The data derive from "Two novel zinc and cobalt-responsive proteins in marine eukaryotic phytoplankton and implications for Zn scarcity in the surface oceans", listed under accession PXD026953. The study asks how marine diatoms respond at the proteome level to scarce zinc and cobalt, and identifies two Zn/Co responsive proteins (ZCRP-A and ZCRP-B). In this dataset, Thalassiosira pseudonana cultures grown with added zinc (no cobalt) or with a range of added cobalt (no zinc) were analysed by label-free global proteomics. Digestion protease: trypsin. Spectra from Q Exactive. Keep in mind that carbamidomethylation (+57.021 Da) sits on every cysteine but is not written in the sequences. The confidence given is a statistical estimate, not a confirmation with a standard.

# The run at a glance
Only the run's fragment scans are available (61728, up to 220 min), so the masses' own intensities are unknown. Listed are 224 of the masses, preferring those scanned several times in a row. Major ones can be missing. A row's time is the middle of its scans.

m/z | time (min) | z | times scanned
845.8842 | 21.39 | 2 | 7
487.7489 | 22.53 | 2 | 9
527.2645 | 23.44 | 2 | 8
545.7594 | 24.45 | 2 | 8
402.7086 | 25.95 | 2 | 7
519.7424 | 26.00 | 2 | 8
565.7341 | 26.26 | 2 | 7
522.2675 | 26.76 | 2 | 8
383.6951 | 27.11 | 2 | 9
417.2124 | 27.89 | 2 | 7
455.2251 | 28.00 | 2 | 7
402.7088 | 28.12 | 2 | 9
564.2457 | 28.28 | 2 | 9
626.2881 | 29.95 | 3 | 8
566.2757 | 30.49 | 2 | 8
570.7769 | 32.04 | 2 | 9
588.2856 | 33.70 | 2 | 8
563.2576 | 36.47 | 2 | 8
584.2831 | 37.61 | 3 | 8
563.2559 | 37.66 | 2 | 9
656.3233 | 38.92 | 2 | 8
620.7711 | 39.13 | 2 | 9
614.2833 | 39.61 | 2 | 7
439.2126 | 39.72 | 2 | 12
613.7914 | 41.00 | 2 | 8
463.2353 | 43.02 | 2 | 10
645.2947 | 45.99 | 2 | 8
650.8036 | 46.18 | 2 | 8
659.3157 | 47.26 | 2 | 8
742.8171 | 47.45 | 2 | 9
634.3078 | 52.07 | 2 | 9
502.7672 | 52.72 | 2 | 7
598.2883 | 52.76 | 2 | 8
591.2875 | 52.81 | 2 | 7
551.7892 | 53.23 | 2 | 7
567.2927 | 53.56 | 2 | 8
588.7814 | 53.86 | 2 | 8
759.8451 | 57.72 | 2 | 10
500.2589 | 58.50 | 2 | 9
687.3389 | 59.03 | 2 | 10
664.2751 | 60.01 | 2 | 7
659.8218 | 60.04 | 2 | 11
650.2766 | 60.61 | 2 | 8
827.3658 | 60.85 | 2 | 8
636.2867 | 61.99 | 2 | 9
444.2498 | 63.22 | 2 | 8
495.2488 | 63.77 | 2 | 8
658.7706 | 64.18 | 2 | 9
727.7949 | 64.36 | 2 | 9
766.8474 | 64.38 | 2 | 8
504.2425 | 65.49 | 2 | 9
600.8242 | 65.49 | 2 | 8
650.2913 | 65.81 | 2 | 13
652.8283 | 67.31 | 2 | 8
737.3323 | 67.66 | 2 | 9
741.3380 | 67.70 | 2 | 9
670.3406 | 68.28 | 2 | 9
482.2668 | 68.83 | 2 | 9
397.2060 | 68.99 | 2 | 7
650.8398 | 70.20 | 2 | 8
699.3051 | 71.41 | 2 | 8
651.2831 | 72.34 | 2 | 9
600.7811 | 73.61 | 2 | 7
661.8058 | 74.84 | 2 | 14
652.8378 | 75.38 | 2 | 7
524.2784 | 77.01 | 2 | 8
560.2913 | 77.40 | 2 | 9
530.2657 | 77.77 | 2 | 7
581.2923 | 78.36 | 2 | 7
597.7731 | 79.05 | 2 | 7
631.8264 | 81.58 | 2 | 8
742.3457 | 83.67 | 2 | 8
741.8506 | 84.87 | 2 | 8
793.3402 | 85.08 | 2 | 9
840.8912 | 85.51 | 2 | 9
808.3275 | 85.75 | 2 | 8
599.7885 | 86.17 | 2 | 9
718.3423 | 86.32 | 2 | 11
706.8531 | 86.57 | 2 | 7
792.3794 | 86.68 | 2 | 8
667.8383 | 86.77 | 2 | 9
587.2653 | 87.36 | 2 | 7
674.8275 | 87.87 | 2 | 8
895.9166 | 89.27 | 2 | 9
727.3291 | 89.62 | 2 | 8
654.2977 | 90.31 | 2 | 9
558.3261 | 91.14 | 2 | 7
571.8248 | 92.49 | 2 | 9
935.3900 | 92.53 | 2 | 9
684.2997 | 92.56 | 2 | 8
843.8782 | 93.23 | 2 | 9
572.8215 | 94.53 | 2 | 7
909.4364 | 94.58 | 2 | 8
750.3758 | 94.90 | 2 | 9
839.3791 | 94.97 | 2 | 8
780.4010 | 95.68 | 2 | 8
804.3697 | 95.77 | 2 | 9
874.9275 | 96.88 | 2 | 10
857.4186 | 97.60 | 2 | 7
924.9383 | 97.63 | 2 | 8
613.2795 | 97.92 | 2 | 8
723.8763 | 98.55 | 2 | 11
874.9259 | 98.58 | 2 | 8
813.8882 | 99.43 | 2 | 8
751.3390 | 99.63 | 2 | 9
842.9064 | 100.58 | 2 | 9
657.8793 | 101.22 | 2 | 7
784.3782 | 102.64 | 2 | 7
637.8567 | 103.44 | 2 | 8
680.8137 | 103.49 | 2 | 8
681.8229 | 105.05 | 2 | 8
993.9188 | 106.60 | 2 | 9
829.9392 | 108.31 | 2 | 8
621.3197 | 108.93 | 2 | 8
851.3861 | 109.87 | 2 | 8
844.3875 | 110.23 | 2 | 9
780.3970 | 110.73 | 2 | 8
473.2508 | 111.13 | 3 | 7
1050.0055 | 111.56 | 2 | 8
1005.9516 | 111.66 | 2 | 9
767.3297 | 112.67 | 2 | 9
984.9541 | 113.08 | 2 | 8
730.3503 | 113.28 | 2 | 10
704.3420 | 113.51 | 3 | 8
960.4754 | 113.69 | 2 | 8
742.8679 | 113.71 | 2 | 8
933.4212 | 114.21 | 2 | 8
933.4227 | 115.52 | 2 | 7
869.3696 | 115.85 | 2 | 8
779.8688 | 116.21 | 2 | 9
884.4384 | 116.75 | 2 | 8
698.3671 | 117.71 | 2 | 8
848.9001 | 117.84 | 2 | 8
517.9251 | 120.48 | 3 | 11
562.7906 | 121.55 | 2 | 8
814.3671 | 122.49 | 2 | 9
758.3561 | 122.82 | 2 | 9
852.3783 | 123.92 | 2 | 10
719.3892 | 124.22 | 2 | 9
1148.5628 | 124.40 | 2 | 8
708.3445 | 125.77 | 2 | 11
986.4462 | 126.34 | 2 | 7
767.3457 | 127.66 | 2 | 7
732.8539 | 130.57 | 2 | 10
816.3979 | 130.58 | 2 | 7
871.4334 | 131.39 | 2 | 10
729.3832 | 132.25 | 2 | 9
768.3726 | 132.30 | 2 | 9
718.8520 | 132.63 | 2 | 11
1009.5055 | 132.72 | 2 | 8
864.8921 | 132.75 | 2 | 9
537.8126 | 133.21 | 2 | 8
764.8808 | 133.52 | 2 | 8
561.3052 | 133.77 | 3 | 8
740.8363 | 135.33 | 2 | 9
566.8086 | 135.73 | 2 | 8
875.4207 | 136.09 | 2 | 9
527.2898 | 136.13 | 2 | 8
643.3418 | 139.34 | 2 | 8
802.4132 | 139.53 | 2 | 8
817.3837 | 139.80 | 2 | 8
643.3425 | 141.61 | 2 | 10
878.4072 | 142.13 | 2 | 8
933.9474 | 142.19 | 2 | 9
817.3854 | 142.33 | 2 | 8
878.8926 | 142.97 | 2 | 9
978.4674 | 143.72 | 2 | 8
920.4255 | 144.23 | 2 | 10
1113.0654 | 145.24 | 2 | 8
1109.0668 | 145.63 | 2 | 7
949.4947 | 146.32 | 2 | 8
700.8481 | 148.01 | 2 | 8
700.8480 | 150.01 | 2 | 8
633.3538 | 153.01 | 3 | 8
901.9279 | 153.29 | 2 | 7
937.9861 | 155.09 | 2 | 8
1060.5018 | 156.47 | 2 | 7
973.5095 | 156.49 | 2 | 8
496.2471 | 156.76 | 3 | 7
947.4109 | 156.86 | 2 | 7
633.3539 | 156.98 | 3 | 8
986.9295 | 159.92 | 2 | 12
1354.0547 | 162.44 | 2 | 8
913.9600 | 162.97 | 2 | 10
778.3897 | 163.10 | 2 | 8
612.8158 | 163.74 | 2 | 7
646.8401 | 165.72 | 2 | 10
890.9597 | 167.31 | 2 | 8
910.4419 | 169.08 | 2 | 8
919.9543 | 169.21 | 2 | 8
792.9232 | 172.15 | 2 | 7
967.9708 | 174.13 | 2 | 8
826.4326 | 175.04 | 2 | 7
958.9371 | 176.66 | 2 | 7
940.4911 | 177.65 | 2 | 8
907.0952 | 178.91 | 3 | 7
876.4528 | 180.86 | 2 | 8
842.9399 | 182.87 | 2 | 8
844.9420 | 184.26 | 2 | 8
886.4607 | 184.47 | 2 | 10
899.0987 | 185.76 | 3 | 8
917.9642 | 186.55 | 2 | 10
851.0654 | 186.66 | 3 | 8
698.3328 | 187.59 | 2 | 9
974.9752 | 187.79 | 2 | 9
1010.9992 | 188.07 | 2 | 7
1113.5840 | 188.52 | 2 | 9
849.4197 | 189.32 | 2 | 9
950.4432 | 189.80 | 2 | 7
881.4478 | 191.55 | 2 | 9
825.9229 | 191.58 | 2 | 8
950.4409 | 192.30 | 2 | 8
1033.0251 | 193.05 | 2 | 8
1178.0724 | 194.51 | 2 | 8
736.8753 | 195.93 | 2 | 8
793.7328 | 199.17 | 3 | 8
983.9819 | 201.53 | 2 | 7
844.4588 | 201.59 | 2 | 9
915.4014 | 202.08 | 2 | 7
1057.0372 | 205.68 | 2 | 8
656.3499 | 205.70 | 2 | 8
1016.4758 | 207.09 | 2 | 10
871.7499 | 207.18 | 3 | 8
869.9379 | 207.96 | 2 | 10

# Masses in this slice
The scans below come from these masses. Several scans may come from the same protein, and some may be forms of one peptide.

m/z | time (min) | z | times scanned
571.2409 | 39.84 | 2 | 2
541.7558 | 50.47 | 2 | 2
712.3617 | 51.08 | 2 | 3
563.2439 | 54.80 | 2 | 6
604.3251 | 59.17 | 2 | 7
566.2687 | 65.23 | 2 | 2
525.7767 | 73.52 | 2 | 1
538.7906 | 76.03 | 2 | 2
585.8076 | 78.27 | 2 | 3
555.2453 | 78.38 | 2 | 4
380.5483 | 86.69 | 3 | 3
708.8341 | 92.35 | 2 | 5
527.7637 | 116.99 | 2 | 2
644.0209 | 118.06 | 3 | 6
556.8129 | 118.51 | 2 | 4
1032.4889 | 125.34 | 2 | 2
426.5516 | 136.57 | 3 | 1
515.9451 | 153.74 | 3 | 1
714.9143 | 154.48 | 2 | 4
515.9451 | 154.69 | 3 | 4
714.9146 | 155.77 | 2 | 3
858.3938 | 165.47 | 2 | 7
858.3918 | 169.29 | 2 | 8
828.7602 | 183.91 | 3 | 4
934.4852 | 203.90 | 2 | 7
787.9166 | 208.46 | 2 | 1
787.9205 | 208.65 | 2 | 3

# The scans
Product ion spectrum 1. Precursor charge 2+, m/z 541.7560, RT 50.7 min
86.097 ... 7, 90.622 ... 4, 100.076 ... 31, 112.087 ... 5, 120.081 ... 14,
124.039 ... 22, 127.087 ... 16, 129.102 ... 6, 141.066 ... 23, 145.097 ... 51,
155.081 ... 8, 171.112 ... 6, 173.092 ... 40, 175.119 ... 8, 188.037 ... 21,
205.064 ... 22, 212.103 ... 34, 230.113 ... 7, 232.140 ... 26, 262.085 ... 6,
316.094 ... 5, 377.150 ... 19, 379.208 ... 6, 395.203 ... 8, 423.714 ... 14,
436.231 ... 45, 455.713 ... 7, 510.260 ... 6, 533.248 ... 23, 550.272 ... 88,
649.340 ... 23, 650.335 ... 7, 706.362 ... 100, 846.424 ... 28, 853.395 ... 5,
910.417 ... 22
Peak annotations:
175.119,y1 +R
232.140,y2 +G
379.208,y3 +F
436.231,y4 +G
550.272,y5 +N
649.340,y6 +V
706.362,y7 +G
853.395,y8 +M[Oxidation]
910.417,y9 +G
455.713,y9++
173.092,b2 +AT
230.113,b3 +G
377.150,b4 +M[Oxidation]
846.424,y9-CH4SO
423.714,y9-CH4SO++
155.081,b2-H2O
212.103,b3-H2O
145.097,a2
205.064,int GM[Oxidation]
262.085,int GM[Oxidation]G
112.087,Imm-R-NH3
120.081,Imm-F
Matches:
- ATGM[Oxidation]GVNGFGR (99%)

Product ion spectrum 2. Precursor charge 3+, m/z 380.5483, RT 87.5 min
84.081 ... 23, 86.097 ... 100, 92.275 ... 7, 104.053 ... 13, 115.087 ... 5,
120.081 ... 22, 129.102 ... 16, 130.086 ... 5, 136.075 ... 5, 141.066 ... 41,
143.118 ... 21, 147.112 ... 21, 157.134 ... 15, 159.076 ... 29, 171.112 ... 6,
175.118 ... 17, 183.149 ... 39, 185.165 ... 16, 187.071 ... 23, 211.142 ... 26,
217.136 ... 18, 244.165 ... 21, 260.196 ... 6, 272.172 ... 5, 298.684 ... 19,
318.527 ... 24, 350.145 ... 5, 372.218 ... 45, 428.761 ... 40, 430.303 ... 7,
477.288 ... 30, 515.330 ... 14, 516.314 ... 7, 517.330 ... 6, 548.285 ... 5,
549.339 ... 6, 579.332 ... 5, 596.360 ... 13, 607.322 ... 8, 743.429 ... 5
Peak annotations:
175.118,y1 +R
272.172,y2 +P
596.360,y5 +PAR
298.684,y5++
743.429,y6 +F
372.218,y6++
428.761,y7++ +L
477.288,y8++ +P
318.527,y8+++
187.071,b2 +AD
579.332,y5-NH3
159.076,a2
183.149,int PL-CO
211.142,int PL
86.097,Imm-L/I
120.081,Imm-F
Matches:
- ADPLFPARPR (99%)

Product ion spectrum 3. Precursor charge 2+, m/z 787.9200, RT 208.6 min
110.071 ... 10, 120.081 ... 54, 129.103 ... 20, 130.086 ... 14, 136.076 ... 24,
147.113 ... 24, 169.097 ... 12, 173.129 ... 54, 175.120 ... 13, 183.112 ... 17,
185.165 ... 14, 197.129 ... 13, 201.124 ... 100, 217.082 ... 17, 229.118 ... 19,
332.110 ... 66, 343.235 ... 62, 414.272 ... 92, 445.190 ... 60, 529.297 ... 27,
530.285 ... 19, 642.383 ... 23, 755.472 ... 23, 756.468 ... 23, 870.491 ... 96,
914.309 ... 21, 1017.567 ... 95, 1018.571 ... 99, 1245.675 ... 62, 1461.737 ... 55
Peak annotations:
147.113,y1 +K
343.235,y3 +PV
414.272,y4 +A
529.297,y5 +D
642.383,y6 +L
755.472,y7 +L
870.491,y8 +D
1017.567,y9 +F
1245.675,y11 +DL
1461.737,y13 +SE
201.124,b2 +IS
445.190,b4 +ED
129.103,y1-H2O
130.086,y1-NH3
183.112,b2-H2O
173.129,a2
169.097,int AP
197.129,int PV
217.082,int SE
229.118,int DL
332.110,int SED
120.081,Imm-F
1018.571,y9 isotope
Matches:
- ISEDLFDLLDAPVK (99%)

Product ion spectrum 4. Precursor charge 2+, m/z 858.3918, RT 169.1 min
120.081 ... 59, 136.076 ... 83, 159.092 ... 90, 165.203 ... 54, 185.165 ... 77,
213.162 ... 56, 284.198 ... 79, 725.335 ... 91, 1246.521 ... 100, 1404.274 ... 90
Peak annotations:
725.335,y6
1246.521,y10
213.162,b2 +LV
284.198,b3 +A
185.165,a2
136.076,Imm-Y
159.092,Imm-W
Matches:
- LVAWYDNEWGYSGR (90%)

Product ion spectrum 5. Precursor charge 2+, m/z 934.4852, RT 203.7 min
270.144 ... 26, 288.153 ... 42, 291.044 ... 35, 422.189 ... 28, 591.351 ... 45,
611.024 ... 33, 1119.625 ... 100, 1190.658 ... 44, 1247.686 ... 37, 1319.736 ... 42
Peak annotations:
591.351,y5
1119.625,y10
1190.658,y11 +A
1247.686,y12 +G
288.153,b3 +SSI
270.144,b3-H2O
Matches:
- SSIFDAGAGIMLNPTFVK (90%)

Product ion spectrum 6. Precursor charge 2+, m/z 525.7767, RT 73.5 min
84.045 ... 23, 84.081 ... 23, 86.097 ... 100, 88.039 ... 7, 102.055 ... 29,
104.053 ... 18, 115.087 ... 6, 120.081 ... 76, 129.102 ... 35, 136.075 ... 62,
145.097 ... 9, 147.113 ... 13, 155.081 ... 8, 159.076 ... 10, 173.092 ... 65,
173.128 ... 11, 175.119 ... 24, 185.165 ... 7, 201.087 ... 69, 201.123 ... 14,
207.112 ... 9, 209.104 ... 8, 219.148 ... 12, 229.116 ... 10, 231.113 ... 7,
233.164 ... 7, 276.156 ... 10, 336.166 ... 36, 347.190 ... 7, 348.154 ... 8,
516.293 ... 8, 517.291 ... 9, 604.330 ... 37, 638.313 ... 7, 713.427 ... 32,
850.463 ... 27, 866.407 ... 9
Peak annotations:
147.113,y1 +K
276.156,y2 +E
347.190,y3 +A
517.291,y5 +AV
604.330,y6 +S
850.463,y8 +FV
201.087,b2 +AE
348.154,b3 +F
129.102,y1-H2O
173.092,a2
84.045,Imm-E-H2O
84.081,Imm-K-NH3
102.055,Imm-E
120.081,Imm-F
Matches:
- AEFVSAVAEK (99%)

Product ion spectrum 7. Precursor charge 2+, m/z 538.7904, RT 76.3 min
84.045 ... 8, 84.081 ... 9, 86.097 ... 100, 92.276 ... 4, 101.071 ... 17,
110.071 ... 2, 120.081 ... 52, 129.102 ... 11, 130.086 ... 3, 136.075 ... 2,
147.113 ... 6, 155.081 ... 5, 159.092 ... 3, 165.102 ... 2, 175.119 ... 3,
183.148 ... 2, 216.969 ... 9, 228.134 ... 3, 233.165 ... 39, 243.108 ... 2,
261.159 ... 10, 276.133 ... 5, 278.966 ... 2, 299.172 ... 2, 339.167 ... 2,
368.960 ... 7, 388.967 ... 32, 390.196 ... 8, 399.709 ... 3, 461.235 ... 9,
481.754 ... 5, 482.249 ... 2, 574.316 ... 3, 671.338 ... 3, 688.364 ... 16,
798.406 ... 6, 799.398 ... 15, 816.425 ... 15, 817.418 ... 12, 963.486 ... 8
Peak annotations:
147.113,y1 +K
390.196,y3 +NE
461.235,y4 +A
574.316,y5 +L
688.364,y6 +N
816.425,y7 +Q
963.486,y8 +F
482.249,y8++
261.159,b2 +IF
129.102,y1-H2O
130.086,y1-NH3
671.338,y6-NH3
798.406,y7-H2O
799.398,y7-NH3
399.709,y7-H2O++
233.165,a2
228.134,int NL
243.108,int QN
276.133,int FQ
299.172,int NLA
84.045,Imm-E-H2O
84.081,Imm-K-NH3
86.097,Imm-L/I
101.071,Imm-Q
120.081,Imm-F
Matches:
- IFQNLANEK (99%)

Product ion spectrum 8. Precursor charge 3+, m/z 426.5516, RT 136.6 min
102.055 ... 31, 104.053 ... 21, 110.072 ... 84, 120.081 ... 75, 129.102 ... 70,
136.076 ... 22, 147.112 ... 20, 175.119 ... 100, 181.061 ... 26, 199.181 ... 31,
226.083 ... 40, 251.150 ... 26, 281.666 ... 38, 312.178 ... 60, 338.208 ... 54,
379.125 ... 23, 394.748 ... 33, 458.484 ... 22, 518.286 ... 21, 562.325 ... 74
Peak annotations: none
Matches: not identified

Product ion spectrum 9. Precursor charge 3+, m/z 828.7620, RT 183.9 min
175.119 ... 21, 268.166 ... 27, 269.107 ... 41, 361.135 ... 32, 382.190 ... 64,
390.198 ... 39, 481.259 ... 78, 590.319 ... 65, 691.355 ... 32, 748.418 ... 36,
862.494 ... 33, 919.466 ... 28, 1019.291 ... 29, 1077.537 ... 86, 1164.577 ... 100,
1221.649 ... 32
Peak annotations:
390.198,y4
590.319,y6 +SL
691.355,y7 +T
919.466,y9 +DL
1077.537,y11 +SA
1164.577,y12 +S
269.107,b2 +MH
382.190,b3 +I
481.259,b4 +V
748.418,b7 +PGL
1221.649,b12
268.166,int PGL
361.135,int SSAD
Matches:
- MHIVPGLISSADVSSADLTSLGGEK (90%)

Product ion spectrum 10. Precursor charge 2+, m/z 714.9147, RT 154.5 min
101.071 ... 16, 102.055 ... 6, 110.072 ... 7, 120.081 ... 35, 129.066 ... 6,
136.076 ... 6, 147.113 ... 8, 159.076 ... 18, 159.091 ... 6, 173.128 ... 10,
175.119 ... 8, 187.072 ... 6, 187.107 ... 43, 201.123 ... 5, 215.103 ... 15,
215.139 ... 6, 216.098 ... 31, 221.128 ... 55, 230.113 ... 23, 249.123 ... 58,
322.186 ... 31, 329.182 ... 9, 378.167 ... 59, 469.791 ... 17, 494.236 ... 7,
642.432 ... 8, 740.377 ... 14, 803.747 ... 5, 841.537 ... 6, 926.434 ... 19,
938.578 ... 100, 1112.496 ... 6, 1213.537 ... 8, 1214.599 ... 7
Peak annotations:
175.119,y1 +R
642.432,y6
938.578,y9 +PAQ
469.791,y9++
249.123,b2 +TF
378.167,b3 +E
221.128,a2
101.071,Imm-Q
102.055,Imm-E
120.081,Imm-F
Matches:
- TFEIPAQGVVLVR (99%)
Apparently also in the isolation window: DVTGEGEFVGDFR (2+, m/z 714.33): b2 215.103, y2 322.186, y4 494.236, y6 740.377, y8 926.434, y10 1112.496

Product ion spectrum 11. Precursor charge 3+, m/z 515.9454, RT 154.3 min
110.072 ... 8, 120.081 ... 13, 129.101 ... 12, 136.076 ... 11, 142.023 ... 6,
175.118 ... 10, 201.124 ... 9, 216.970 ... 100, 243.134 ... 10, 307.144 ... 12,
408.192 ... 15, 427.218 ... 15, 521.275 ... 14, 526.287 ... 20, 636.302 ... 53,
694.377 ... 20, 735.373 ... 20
Peak annotations:
307.144,y2 +CK
408.192,y3 +T
521.275,y4 +L
636.302,y5 +D
735.373,y6 +V
526.287,b5
129.101,y1-H2O
694.377,b7-H2O
427.218,int PTID
Matches:
- VPTIDVSVVDLTCK (90%)

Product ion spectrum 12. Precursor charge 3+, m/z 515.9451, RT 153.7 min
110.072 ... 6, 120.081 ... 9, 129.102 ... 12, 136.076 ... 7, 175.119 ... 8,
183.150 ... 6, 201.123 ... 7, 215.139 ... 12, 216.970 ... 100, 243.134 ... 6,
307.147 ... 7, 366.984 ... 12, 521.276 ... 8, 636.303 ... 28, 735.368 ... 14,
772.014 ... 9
The same precursor as scan 11. Recurring here: scan 11's y2, y4, y5 and y6.
Peak annotations:
307.147,y2 +CK
521.276,y4 +LT
636.303,y5 +D
735.368,y6 +V
129.102,y1-H2O
Matches:
- VPTIDVSVVDLTCK (90%)

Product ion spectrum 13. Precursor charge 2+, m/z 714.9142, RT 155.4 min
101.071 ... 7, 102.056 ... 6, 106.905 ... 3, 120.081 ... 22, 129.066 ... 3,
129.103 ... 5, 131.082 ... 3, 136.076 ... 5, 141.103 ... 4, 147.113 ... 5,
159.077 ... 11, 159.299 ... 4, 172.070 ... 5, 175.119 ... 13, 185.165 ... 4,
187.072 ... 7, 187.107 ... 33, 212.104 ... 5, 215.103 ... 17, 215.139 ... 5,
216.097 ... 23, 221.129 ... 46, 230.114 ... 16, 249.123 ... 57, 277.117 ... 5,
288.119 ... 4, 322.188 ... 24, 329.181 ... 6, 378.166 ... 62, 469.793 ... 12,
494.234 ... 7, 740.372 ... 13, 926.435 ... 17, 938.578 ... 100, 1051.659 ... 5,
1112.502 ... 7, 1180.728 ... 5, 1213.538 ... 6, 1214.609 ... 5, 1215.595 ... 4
The same precursor as scan 10. Shared peaks include that scan's b2, b3, y1, y9 and y9++.
Peak annotations:
175.119,y1 +R
938.578,y9
469.793,y9++
1051.659,y10 +I
249.123,b2 +TF
378.166,b3 +E
221.129,a2
277.117,int FE
101.071,Imm-Q
102.056,Imm-E
120.081,Imm-F
Matches:
- TFEIPAQGVVLVR (90%)
Apparently also in the isolation window: DVTGEGEFVGDFR (2+, m/z 714.33): b2 215.103, y2 322.188, y4 494.234, y6 740.372, y8 926.435, y10 1112.502

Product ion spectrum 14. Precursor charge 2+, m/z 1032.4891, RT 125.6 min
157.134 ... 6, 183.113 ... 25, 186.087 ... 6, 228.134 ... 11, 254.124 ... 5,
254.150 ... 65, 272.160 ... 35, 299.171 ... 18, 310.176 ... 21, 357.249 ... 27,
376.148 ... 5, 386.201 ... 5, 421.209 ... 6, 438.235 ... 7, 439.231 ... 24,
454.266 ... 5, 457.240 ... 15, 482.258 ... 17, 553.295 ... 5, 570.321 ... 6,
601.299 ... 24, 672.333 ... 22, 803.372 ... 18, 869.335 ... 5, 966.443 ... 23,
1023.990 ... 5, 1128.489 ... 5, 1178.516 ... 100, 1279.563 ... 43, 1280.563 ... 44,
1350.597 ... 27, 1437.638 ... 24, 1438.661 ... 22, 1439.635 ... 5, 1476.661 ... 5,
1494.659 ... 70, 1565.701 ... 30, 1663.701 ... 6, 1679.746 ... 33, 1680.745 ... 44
Peak annotations:
310.176,y2 +YK
438.235,y3 +Q
601.299,y4 +Y
672.333,y5 +A
803.372,y6 +M
966.443,y7 +Y
1178.516,y9 +PD
1279.563,y10 +T
1350.597,y11 +A
1437.638,y12 +S
1494.659,y13 +G
1565.701,y14 +A
1679.746,y15 +N
272.160,b3 +LSA
570.321,b6 +INA
421.209,y3-NH3
1476.661,y13-H2O
183.113,b2-H2O
254.150,b3-H2O
482.258,b5-NH3
553.295,b6-NH3
1023.990,parent-NH3++
186.087,int NA
228.134,int IN
299.171,int AIN
376.148,int PDY
386.201,int SAIN
1280.563,y10 isotope
1680.745,y15 isotope
Matches:
- LSAINAGSATPDYMAYQYK (99%)

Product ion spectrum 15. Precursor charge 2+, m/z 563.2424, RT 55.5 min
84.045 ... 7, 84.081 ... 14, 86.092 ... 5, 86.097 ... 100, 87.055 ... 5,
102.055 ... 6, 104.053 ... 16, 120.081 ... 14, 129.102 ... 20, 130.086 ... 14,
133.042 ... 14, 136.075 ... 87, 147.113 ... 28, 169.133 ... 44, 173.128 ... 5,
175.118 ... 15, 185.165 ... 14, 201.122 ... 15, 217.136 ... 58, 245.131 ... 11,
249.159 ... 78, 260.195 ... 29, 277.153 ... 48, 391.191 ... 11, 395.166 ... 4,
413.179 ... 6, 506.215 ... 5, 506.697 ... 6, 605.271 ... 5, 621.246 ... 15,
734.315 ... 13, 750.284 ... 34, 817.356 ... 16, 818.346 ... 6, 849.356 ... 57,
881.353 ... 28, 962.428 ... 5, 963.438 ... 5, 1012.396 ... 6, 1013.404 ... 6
Peak annotations:
147.113,y1 +K
260.195,y2 +I
605.271,y5 +DDD
734.315,y6 +E
881.353,y7 +M[Oxidation]
1012.396,y8 +M
506.697,y8++
245.131,b2 +IM
129.102,y1-H2O
130.086,y1-NH3
817.356,y7-CH4SO
217.136,a2
84.045,Imm-E-H2O
84.081,Imm-K-NH3
86.097,Imm-L/I
102.055,Imm-E
104.053,Imm-M
1013.404,y8 isotope
Matches:
- IMM[Oxidation]EDDDIK (99%)

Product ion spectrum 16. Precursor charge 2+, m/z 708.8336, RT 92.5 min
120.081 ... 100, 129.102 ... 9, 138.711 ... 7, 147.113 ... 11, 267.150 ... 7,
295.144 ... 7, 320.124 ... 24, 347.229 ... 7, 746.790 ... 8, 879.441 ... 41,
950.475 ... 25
Peak annotations:
147.113,y1 +K
347.229,y3 +TV
879.441,y8
950.475,y9 +A
320.124,b3 +GDF
129.102,y1-H2O
267.150,int FF-CO
295.144,int FF
120.081,Imm-F
Matches:
- GDFFASEQSTTVK (90%)

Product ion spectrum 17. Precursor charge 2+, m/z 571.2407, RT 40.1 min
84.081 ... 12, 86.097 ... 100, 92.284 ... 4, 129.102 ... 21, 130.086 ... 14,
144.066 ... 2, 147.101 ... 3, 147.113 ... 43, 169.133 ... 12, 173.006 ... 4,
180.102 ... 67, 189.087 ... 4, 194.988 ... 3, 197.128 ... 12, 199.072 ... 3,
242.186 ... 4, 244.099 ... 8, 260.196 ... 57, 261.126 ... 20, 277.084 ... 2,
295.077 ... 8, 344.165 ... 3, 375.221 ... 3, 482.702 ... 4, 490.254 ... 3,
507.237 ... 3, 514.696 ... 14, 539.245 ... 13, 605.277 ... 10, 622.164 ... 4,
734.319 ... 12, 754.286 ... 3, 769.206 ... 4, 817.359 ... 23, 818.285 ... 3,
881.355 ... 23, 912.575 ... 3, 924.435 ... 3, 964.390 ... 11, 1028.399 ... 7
Compared with scan 15, the neutral mass is about 16.00 Da heavier. Shared peaks include scan 15's y1, y2, y5, y6 and y7. Shifted by that mass, divided by the ion's charge: scan 15's b2 to 261.126, y8 to 1028.399, y8++ to 514.696.
Peak annotations:
147.113,y1 +K
260.196,y2 +I
375.221,y3 +D
490.254,y4 +D
605.277,y5 +D
734.319,y6 +E
881.355,y7 +M[Oxidation]
1028.399,y8 +M[Oxidation]
514.696,y8++
261.126,b2 +IM[Oxidation]
129.102,y1-H2O
130.086,y1-NH3
242.186,y2-H2O
817.359,y7-CH4SO
964.390,y8-CH4SO
482.702,y8-CH4SO++
197.128,b2-CH4SO
344.165,b3-CH4SO
818.285,b7-CH4SO
539.245,parent-CH4SO++
277.084,int M[Oxidation]E
295.077,int M[Oxidation]M[Oxidation]
84.081,Imm-K-NH3
86.097,Imm-L/I
Matches:
- IM[Oxidation]M[Oxidation]EDDDIK (99%)

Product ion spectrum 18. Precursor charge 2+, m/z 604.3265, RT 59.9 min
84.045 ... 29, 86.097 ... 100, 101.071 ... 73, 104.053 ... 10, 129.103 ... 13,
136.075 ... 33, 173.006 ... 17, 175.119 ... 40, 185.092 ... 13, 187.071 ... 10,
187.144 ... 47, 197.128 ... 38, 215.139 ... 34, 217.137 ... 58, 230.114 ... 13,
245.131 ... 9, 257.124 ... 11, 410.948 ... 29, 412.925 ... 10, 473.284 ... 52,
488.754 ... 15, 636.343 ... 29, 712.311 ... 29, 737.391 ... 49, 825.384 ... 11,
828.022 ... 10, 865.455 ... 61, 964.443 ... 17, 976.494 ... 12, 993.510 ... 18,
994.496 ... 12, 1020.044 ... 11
Peak annotations:
175.119,y1 +R
473.284,y4 +GQI
636.343,y5 +Y
737.391,y6 +T
865.455,y7 +Q
993.510,y8 +Q
215.139,b2 +LT
976.494,y8-NH3
197.128,b2-H2O
187.144,a2
230.114,int TQ
257.124,int QQ
84.045,Imm-Q-NH3
86.097,Imm-L/I
101.071,Imm-Q
136.075,Imm-Y
Matches:
- LTQQTYGQIR (99%)

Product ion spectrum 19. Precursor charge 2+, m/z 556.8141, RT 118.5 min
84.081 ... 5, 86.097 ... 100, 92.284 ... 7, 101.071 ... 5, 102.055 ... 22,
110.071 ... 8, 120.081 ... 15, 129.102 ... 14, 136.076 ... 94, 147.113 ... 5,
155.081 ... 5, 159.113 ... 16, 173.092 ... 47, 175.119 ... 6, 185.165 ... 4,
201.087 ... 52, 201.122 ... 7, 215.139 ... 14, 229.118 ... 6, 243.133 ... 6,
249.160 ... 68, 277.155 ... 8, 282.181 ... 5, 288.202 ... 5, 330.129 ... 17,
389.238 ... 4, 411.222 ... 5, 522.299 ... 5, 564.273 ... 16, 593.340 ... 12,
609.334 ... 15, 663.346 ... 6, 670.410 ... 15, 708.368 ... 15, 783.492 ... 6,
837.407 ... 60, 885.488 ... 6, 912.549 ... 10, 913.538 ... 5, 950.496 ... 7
Peak annotations:
147.113,y1 +K
389.238,y3 +LE
670.410,y6 +LPA
783.492,y7 +L
912.549,y8 +E
201.087,b2 +AE
330.129,b3 +E
129.102,y1-H2O
173.092,a2
282.181,int LPA
411.222,int PALE
84.081,Imm-K-NH3
86.097,Imm-L/I
102.055,Imm-E
Matches:
- AEELLPALEK (99%)

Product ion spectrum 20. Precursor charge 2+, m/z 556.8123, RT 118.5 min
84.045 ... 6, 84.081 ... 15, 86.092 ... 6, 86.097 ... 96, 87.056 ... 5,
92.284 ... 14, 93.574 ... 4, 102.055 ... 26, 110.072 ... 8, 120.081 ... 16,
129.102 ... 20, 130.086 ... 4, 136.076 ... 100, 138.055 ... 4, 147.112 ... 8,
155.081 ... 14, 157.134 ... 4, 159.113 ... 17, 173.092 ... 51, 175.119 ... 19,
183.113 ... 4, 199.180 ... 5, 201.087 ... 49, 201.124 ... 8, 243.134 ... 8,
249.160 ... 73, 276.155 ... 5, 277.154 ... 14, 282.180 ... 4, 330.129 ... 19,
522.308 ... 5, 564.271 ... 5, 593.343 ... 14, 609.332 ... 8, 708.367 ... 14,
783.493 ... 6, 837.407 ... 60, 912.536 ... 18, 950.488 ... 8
Same precursor as scan 19 and at about the same time. Recurring here: scan 19's b2, b3, y1, y7 and y8.
Peak annotations:
147.112,y1 +K
276.155,y2 +E
783.493,y7
912.536,y8 +E
201.087,b2 +AE
330.129,b3 +E
129.102,y1-H2O
130.086,y1-NH3
173.092,a2
282.180,int LPA
84.045,Imm-E-H2O
84.081,Imm-K-NH3
86.097,Imm-L/I
102.055,Imm-E
Matches:
- AEELLPALEK (90%)

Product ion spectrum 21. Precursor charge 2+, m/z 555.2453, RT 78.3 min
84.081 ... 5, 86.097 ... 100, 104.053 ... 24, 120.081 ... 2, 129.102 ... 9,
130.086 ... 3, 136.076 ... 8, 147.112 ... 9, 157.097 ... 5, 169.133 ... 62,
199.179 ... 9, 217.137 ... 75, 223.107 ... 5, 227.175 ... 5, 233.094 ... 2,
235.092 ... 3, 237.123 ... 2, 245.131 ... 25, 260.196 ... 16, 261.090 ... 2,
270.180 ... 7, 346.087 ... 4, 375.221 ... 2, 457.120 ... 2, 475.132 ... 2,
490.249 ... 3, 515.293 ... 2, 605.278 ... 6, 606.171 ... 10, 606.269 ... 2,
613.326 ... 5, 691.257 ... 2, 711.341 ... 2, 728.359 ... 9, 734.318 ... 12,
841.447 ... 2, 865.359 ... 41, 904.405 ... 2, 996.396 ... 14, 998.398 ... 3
Relative to scan 15, this peptide measures about 15.99 Da lighter. Recurring here: scan 15's b2, y1, y2, y5 and y6. Shifted by that mass: scan 15's y7 to 865.359, y8 to 996.396.
Peak annotations:
147.112,y1 +K
260.196,y2 +I
375.221,y3 +D
490.249,y4 +D
605.278,y5 +D
734.318,y6 +E
865.359,y7 +M
996.396,y8 +M
245.131,b2 +IM
129.102,y1-H2O
130.086,y1-NH3
217.137,a2
233.094,int ME-CO
261.090,int ME
346.087,int DDD
475.132,int EDDD
84.081,Imm-K-NH3
86.097,Imm-L/I
104.053,Imm-M
Matches:
- IMMEDDDIK (99%)

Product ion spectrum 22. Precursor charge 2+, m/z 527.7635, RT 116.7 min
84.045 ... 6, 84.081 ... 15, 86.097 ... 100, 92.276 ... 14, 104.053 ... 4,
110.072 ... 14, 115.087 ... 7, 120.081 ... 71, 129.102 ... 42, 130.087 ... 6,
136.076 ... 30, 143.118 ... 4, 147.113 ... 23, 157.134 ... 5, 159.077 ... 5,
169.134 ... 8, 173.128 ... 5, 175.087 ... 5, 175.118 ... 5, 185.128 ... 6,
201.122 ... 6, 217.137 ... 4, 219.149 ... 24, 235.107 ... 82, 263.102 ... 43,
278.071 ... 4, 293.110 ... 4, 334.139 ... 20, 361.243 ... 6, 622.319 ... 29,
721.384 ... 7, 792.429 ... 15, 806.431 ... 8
Peak annotations:
147.113,y1 +K
622.319,y6
721.384,y7 +V
792.429,y8 +A
263.102,b2 +DF
334.139,b3 +A
129.102,y1-H2O
130.087,y1-NH3
235.107,a2
84.081,Imm-K-NH3
120.081,Imm-F
Matches:
- DFAVGDGFVK (90%)

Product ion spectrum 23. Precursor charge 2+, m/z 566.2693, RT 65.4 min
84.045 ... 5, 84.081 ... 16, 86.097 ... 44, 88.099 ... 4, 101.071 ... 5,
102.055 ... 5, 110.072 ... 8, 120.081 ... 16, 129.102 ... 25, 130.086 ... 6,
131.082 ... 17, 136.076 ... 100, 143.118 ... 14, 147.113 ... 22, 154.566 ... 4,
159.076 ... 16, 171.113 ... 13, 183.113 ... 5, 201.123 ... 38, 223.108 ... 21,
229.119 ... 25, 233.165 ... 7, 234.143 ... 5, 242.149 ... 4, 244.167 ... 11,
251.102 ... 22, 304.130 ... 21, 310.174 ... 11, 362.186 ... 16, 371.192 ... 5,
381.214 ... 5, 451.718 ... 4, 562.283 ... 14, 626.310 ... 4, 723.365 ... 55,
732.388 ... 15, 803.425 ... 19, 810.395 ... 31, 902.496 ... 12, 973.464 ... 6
Peak annotations:
147.113,y1 +K
234.143,y2 +S
626.310,y6
723.365,y7 +P
362.186,y7++
810.395,y8 +S
973.464,y9 +Y
159.076,b2 +AS
129.102,y1-H2O
130.086,y1-NH3
304.130,b3-H2O
131.082,a2
223.108,int SY-CO
251.102,int SY
84.081,Imm-K-NH3
120.081,Imm-F
136.076,Imm-Y
Matches:
- ASYSPSFSASK (99%)

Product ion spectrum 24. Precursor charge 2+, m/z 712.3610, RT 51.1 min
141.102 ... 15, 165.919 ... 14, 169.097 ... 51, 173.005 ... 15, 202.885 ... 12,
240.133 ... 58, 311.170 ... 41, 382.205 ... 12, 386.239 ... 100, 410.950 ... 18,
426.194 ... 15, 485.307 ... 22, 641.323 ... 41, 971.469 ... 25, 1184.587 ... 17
Peak annotations:
386.239,y4
485.307,y5 +V
971.469,y10
1184.587,y13 +AAA
641.323,y14++ +P
240.133,b3 +AAP
311.170,b4 +A
382.205,b5 +A
141.102,int AP-CO
169.097,int AP
426.194,int PAAAD
Matches:
- AAPAAADNAADVPAAK (90%)

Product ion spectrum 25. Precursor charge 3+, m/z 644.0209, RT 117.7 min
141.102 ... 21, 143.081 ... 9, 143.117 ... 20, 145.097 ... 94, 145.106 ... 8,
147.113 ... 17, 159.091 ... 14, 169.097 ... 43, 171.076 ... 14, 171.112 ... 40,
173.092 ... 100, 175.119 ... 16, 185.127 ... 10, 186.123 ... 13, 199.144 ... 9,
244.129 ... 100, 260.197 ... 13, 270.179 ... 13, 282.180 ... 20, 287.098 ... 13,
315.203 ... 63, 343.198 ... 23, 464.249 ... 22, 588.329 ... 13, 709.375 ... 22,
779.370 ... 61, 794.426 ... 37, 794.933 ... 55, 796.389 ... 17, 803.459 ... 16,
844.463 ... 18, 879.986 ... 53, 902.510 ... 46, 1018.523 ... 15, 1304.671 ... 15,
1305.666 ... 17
Peak annotations:
147.113,y1 +K
260.197,y2 +L
588.329,y5 +EAQ
1304.671,y12
709.375,y13++ +L
794.426,y15++ +VA
173.092,b2 +TA
244.129,b3 +A
343.198,b4 +V
145.097,a2
315.203,a4
143.081,int AA
143.117,int AV-CO
171.112,int AV
185.127,int AL
199.144,int VV
270.179,int AVV
794.933,y15++ isotope
1305.666,y12 isotope
Matches:
- TAAVVALTSVDKADEAQLK (99%)

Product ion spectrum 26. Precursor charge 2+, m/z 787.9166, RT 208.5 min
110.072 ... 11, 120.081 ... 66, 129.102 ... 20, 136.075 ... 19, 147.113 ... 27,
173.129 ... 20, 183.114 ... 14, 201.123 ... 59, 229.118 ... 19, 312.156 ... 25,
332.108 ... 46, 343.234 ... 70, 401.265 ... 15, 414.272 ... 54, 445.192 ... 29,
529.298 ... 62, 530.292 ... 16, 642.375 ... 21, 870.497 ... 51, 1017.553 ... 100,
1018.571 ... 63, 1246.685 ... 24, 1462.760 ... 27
Same precursor as scan 3 and at about the same time. The peaks in common include scan 3's b2, b4, y1, y3, y4, y5, y8 and y9.
Peak annotations:
147.113,y1 +K
343.234,y3 +PV
414.272,y4 +A
529.298,y5 +D
870.497,y8 +DLL
1017.553,y9 +F
201.123,b2 +IS
445.192,b4 +ED
129.102,y1-H2O
183.114,b2-H2O
312.156,b3-H2O
173.129,a2
229.118,int DL
332.108,int SED
120.081,Imm-F
Matches:
- ISEDLFDLLDAPVK (99%)

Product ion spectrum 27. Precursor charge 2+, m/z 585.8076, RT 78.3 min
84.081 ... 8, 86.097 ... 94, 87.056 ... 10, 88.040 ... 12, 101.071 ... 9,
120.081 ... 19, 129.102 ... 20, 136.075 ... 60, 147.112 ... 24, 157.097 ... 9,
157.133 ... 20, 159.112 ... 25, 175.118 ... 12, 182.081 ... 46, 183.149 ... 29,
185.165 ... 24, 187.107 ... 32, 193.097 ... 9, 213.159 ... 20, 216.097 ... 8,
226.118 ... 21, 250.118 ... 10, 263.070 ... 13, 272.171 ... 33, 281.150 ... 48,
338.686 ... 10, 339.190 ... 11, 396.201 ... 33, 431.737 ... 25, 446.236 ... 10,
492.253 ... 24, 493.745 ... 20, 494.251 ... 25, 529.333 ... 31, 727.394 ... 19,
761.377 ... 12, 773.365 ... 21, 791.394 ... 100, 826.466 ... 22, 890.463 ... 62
Peak annotations: none
Matches: no confident match

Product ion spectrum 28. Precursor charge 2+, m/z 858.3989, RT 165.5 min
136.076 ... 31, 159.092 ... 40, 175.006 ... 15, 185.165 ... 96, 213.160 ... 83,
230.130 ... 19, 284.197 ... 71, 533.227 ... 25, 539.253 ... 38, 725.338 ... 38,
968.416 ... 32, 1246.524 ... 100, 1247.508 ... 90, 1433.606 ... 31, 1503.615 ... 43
Same precursor as scan 4, but 4 min earlier. The peaks in common include that scan's b2, b3, y6 and y10.
Peak annotations:
539.253,y5
725.338,y6 +W
968.416,y8 +NE
1246.524,y10 +YD
1503.615,y12 +AW
213.160,b2 +LV
284.197,b3 +A
533.227,y9-H2O++
185.165,a2
136.076,Imm-Y
159.092,Imm-W
Matches:
- LVAWYDNEWGYSGR (90%)

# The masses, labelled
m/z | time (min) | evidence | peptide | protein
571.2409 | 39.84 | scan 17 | IM[Oxidation]M[Oxidation]EDDDIK | GAPD1
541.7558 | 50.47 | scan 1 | ATGM[Oxidation]GVNGFGR | GAPD1
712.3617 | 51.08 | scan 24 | AAPAAADNAADVPAAK | Uncharacterized protein (B8CGD3)
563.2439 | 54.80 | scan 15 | IMM[Oxidation]EDDDIK | GAPD1
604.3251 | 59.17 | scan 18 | LTQQTYGQIR | Pyruvate dehydrogenase E1 component subunit beta (B8C5P9)
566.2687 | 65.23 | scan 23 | ASYSPSFSASK | Uncharacterized protein (B8LEE8)
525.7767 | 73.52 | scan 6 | AEFVSAVAEK | Uncharacterized protein (B8LEE8)
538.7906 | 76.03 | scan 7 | IFQNLANEK | 60S ribosomal protein L7a (B5YM44)
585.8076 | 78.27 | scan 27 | no label | -
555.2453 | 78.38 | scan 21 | IMMEDDDIK | GAPD1
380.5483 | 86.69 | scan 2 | ADPLFPARPR | 60S ribosomal protein L7a (B5YM44)
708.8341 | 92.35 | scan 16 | GDFFASEQSTTVK | IDH1
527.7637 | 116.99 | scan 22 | DFAVGDGFVK | Uncharacterized protein (B8CGD3)
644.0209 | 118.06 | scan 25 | TAAVVALTSVDKADEAQLK | 60S ribosomal protein L7a (B5YM44)
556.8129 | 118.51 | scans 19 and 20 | AEELLPALEK | Uncharacterized protein (B8BSE1)
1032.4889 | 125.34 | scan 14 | LSAINAGSATPDYMAYQYK | GAPD1
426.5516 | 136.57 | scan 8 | no label | -
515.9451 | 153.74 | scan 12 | VPTIDVSVVDLTCK | GAPD1
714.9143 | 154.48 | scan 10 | TFEIPAQGVVLVR | IDH1
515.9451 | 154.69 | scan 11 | VPTIDVSVVDLTCK | GAPD1
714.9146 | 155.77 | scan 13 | TFEIPAQGVVLVR | IDH1
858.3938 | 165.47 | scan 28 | LVAWYDNEWGYSGR | GAPD1
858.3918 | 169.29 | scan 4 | LVAWYDNEWGYSGR | GAPD1
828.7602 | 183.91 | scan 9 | MHIVPGLISSADVSSADLTSLGGEK | FAS1 domain-containing protein (B8LEA0)
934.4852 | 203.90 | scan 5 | SSIFDAGAGIMLNPTFVK | GAPD1
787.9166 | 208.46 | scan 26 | ISEDLFDLLDAPVK | Pyruvate dehydrogenase E1 component subunit beta (B8C5P9)
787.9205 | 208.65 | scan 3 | ISEDLFDLLDAPVK | Pyruvate dehydrogenase E1 component subunit beta (B8C5P9)

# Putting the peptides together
- Scans 1, 4, 5, 11, 12, 14, 15, 17, 21 and 28: 6 peptides of Glyceraldehyde-3-phosphate dehydrogenase (GAPD1, B8BQU2, Thalassiosira pseudonana). These scans cover residues 37-47, 55-82, 270-283 and 327-358 of its 375 residues.
- Scans 2, 7 and 25: 3 peptides of 60S ribosomal protein L7a (THAPS_269961, B5YM44, Thalassiosira pseudonana). These scans cover residues 22-31 and 192-219 of its 263 residues.
- Scans 3, 18 and 26: 2 peptides of Pyruvate dehydrogenase E1 component subunit beta (THAPSDRAFT_41005, B8C5P9, Thalassiosira pseudonana). These scans cover residues 25-34 and 267-280 of its 318 residues.
- Scans 6 and 23: 2 peptides of Uncharacterized protein (THAPSDRAFT_bd258, B8LEE8, Thalassiosira pseudonana). These scans cover residues 2-11 and 71-81 of its 85 residues.
- Scans 10, 13 and 16: 2 peptides of Isocitrate dehydrogenase (NADP(+)) (IDH1, B8BR03, Thalassiosira pseudonana). These scans cover residues 105-117 and 353-365 of its 662 residues.
- Scans 22 and 24: 2 peptides of Uncharacterized protein (FCP_1, B8CGD3, Thalassiosira pseudonana). These scans cover residues 40-55 and 67-76 of its 377 residues.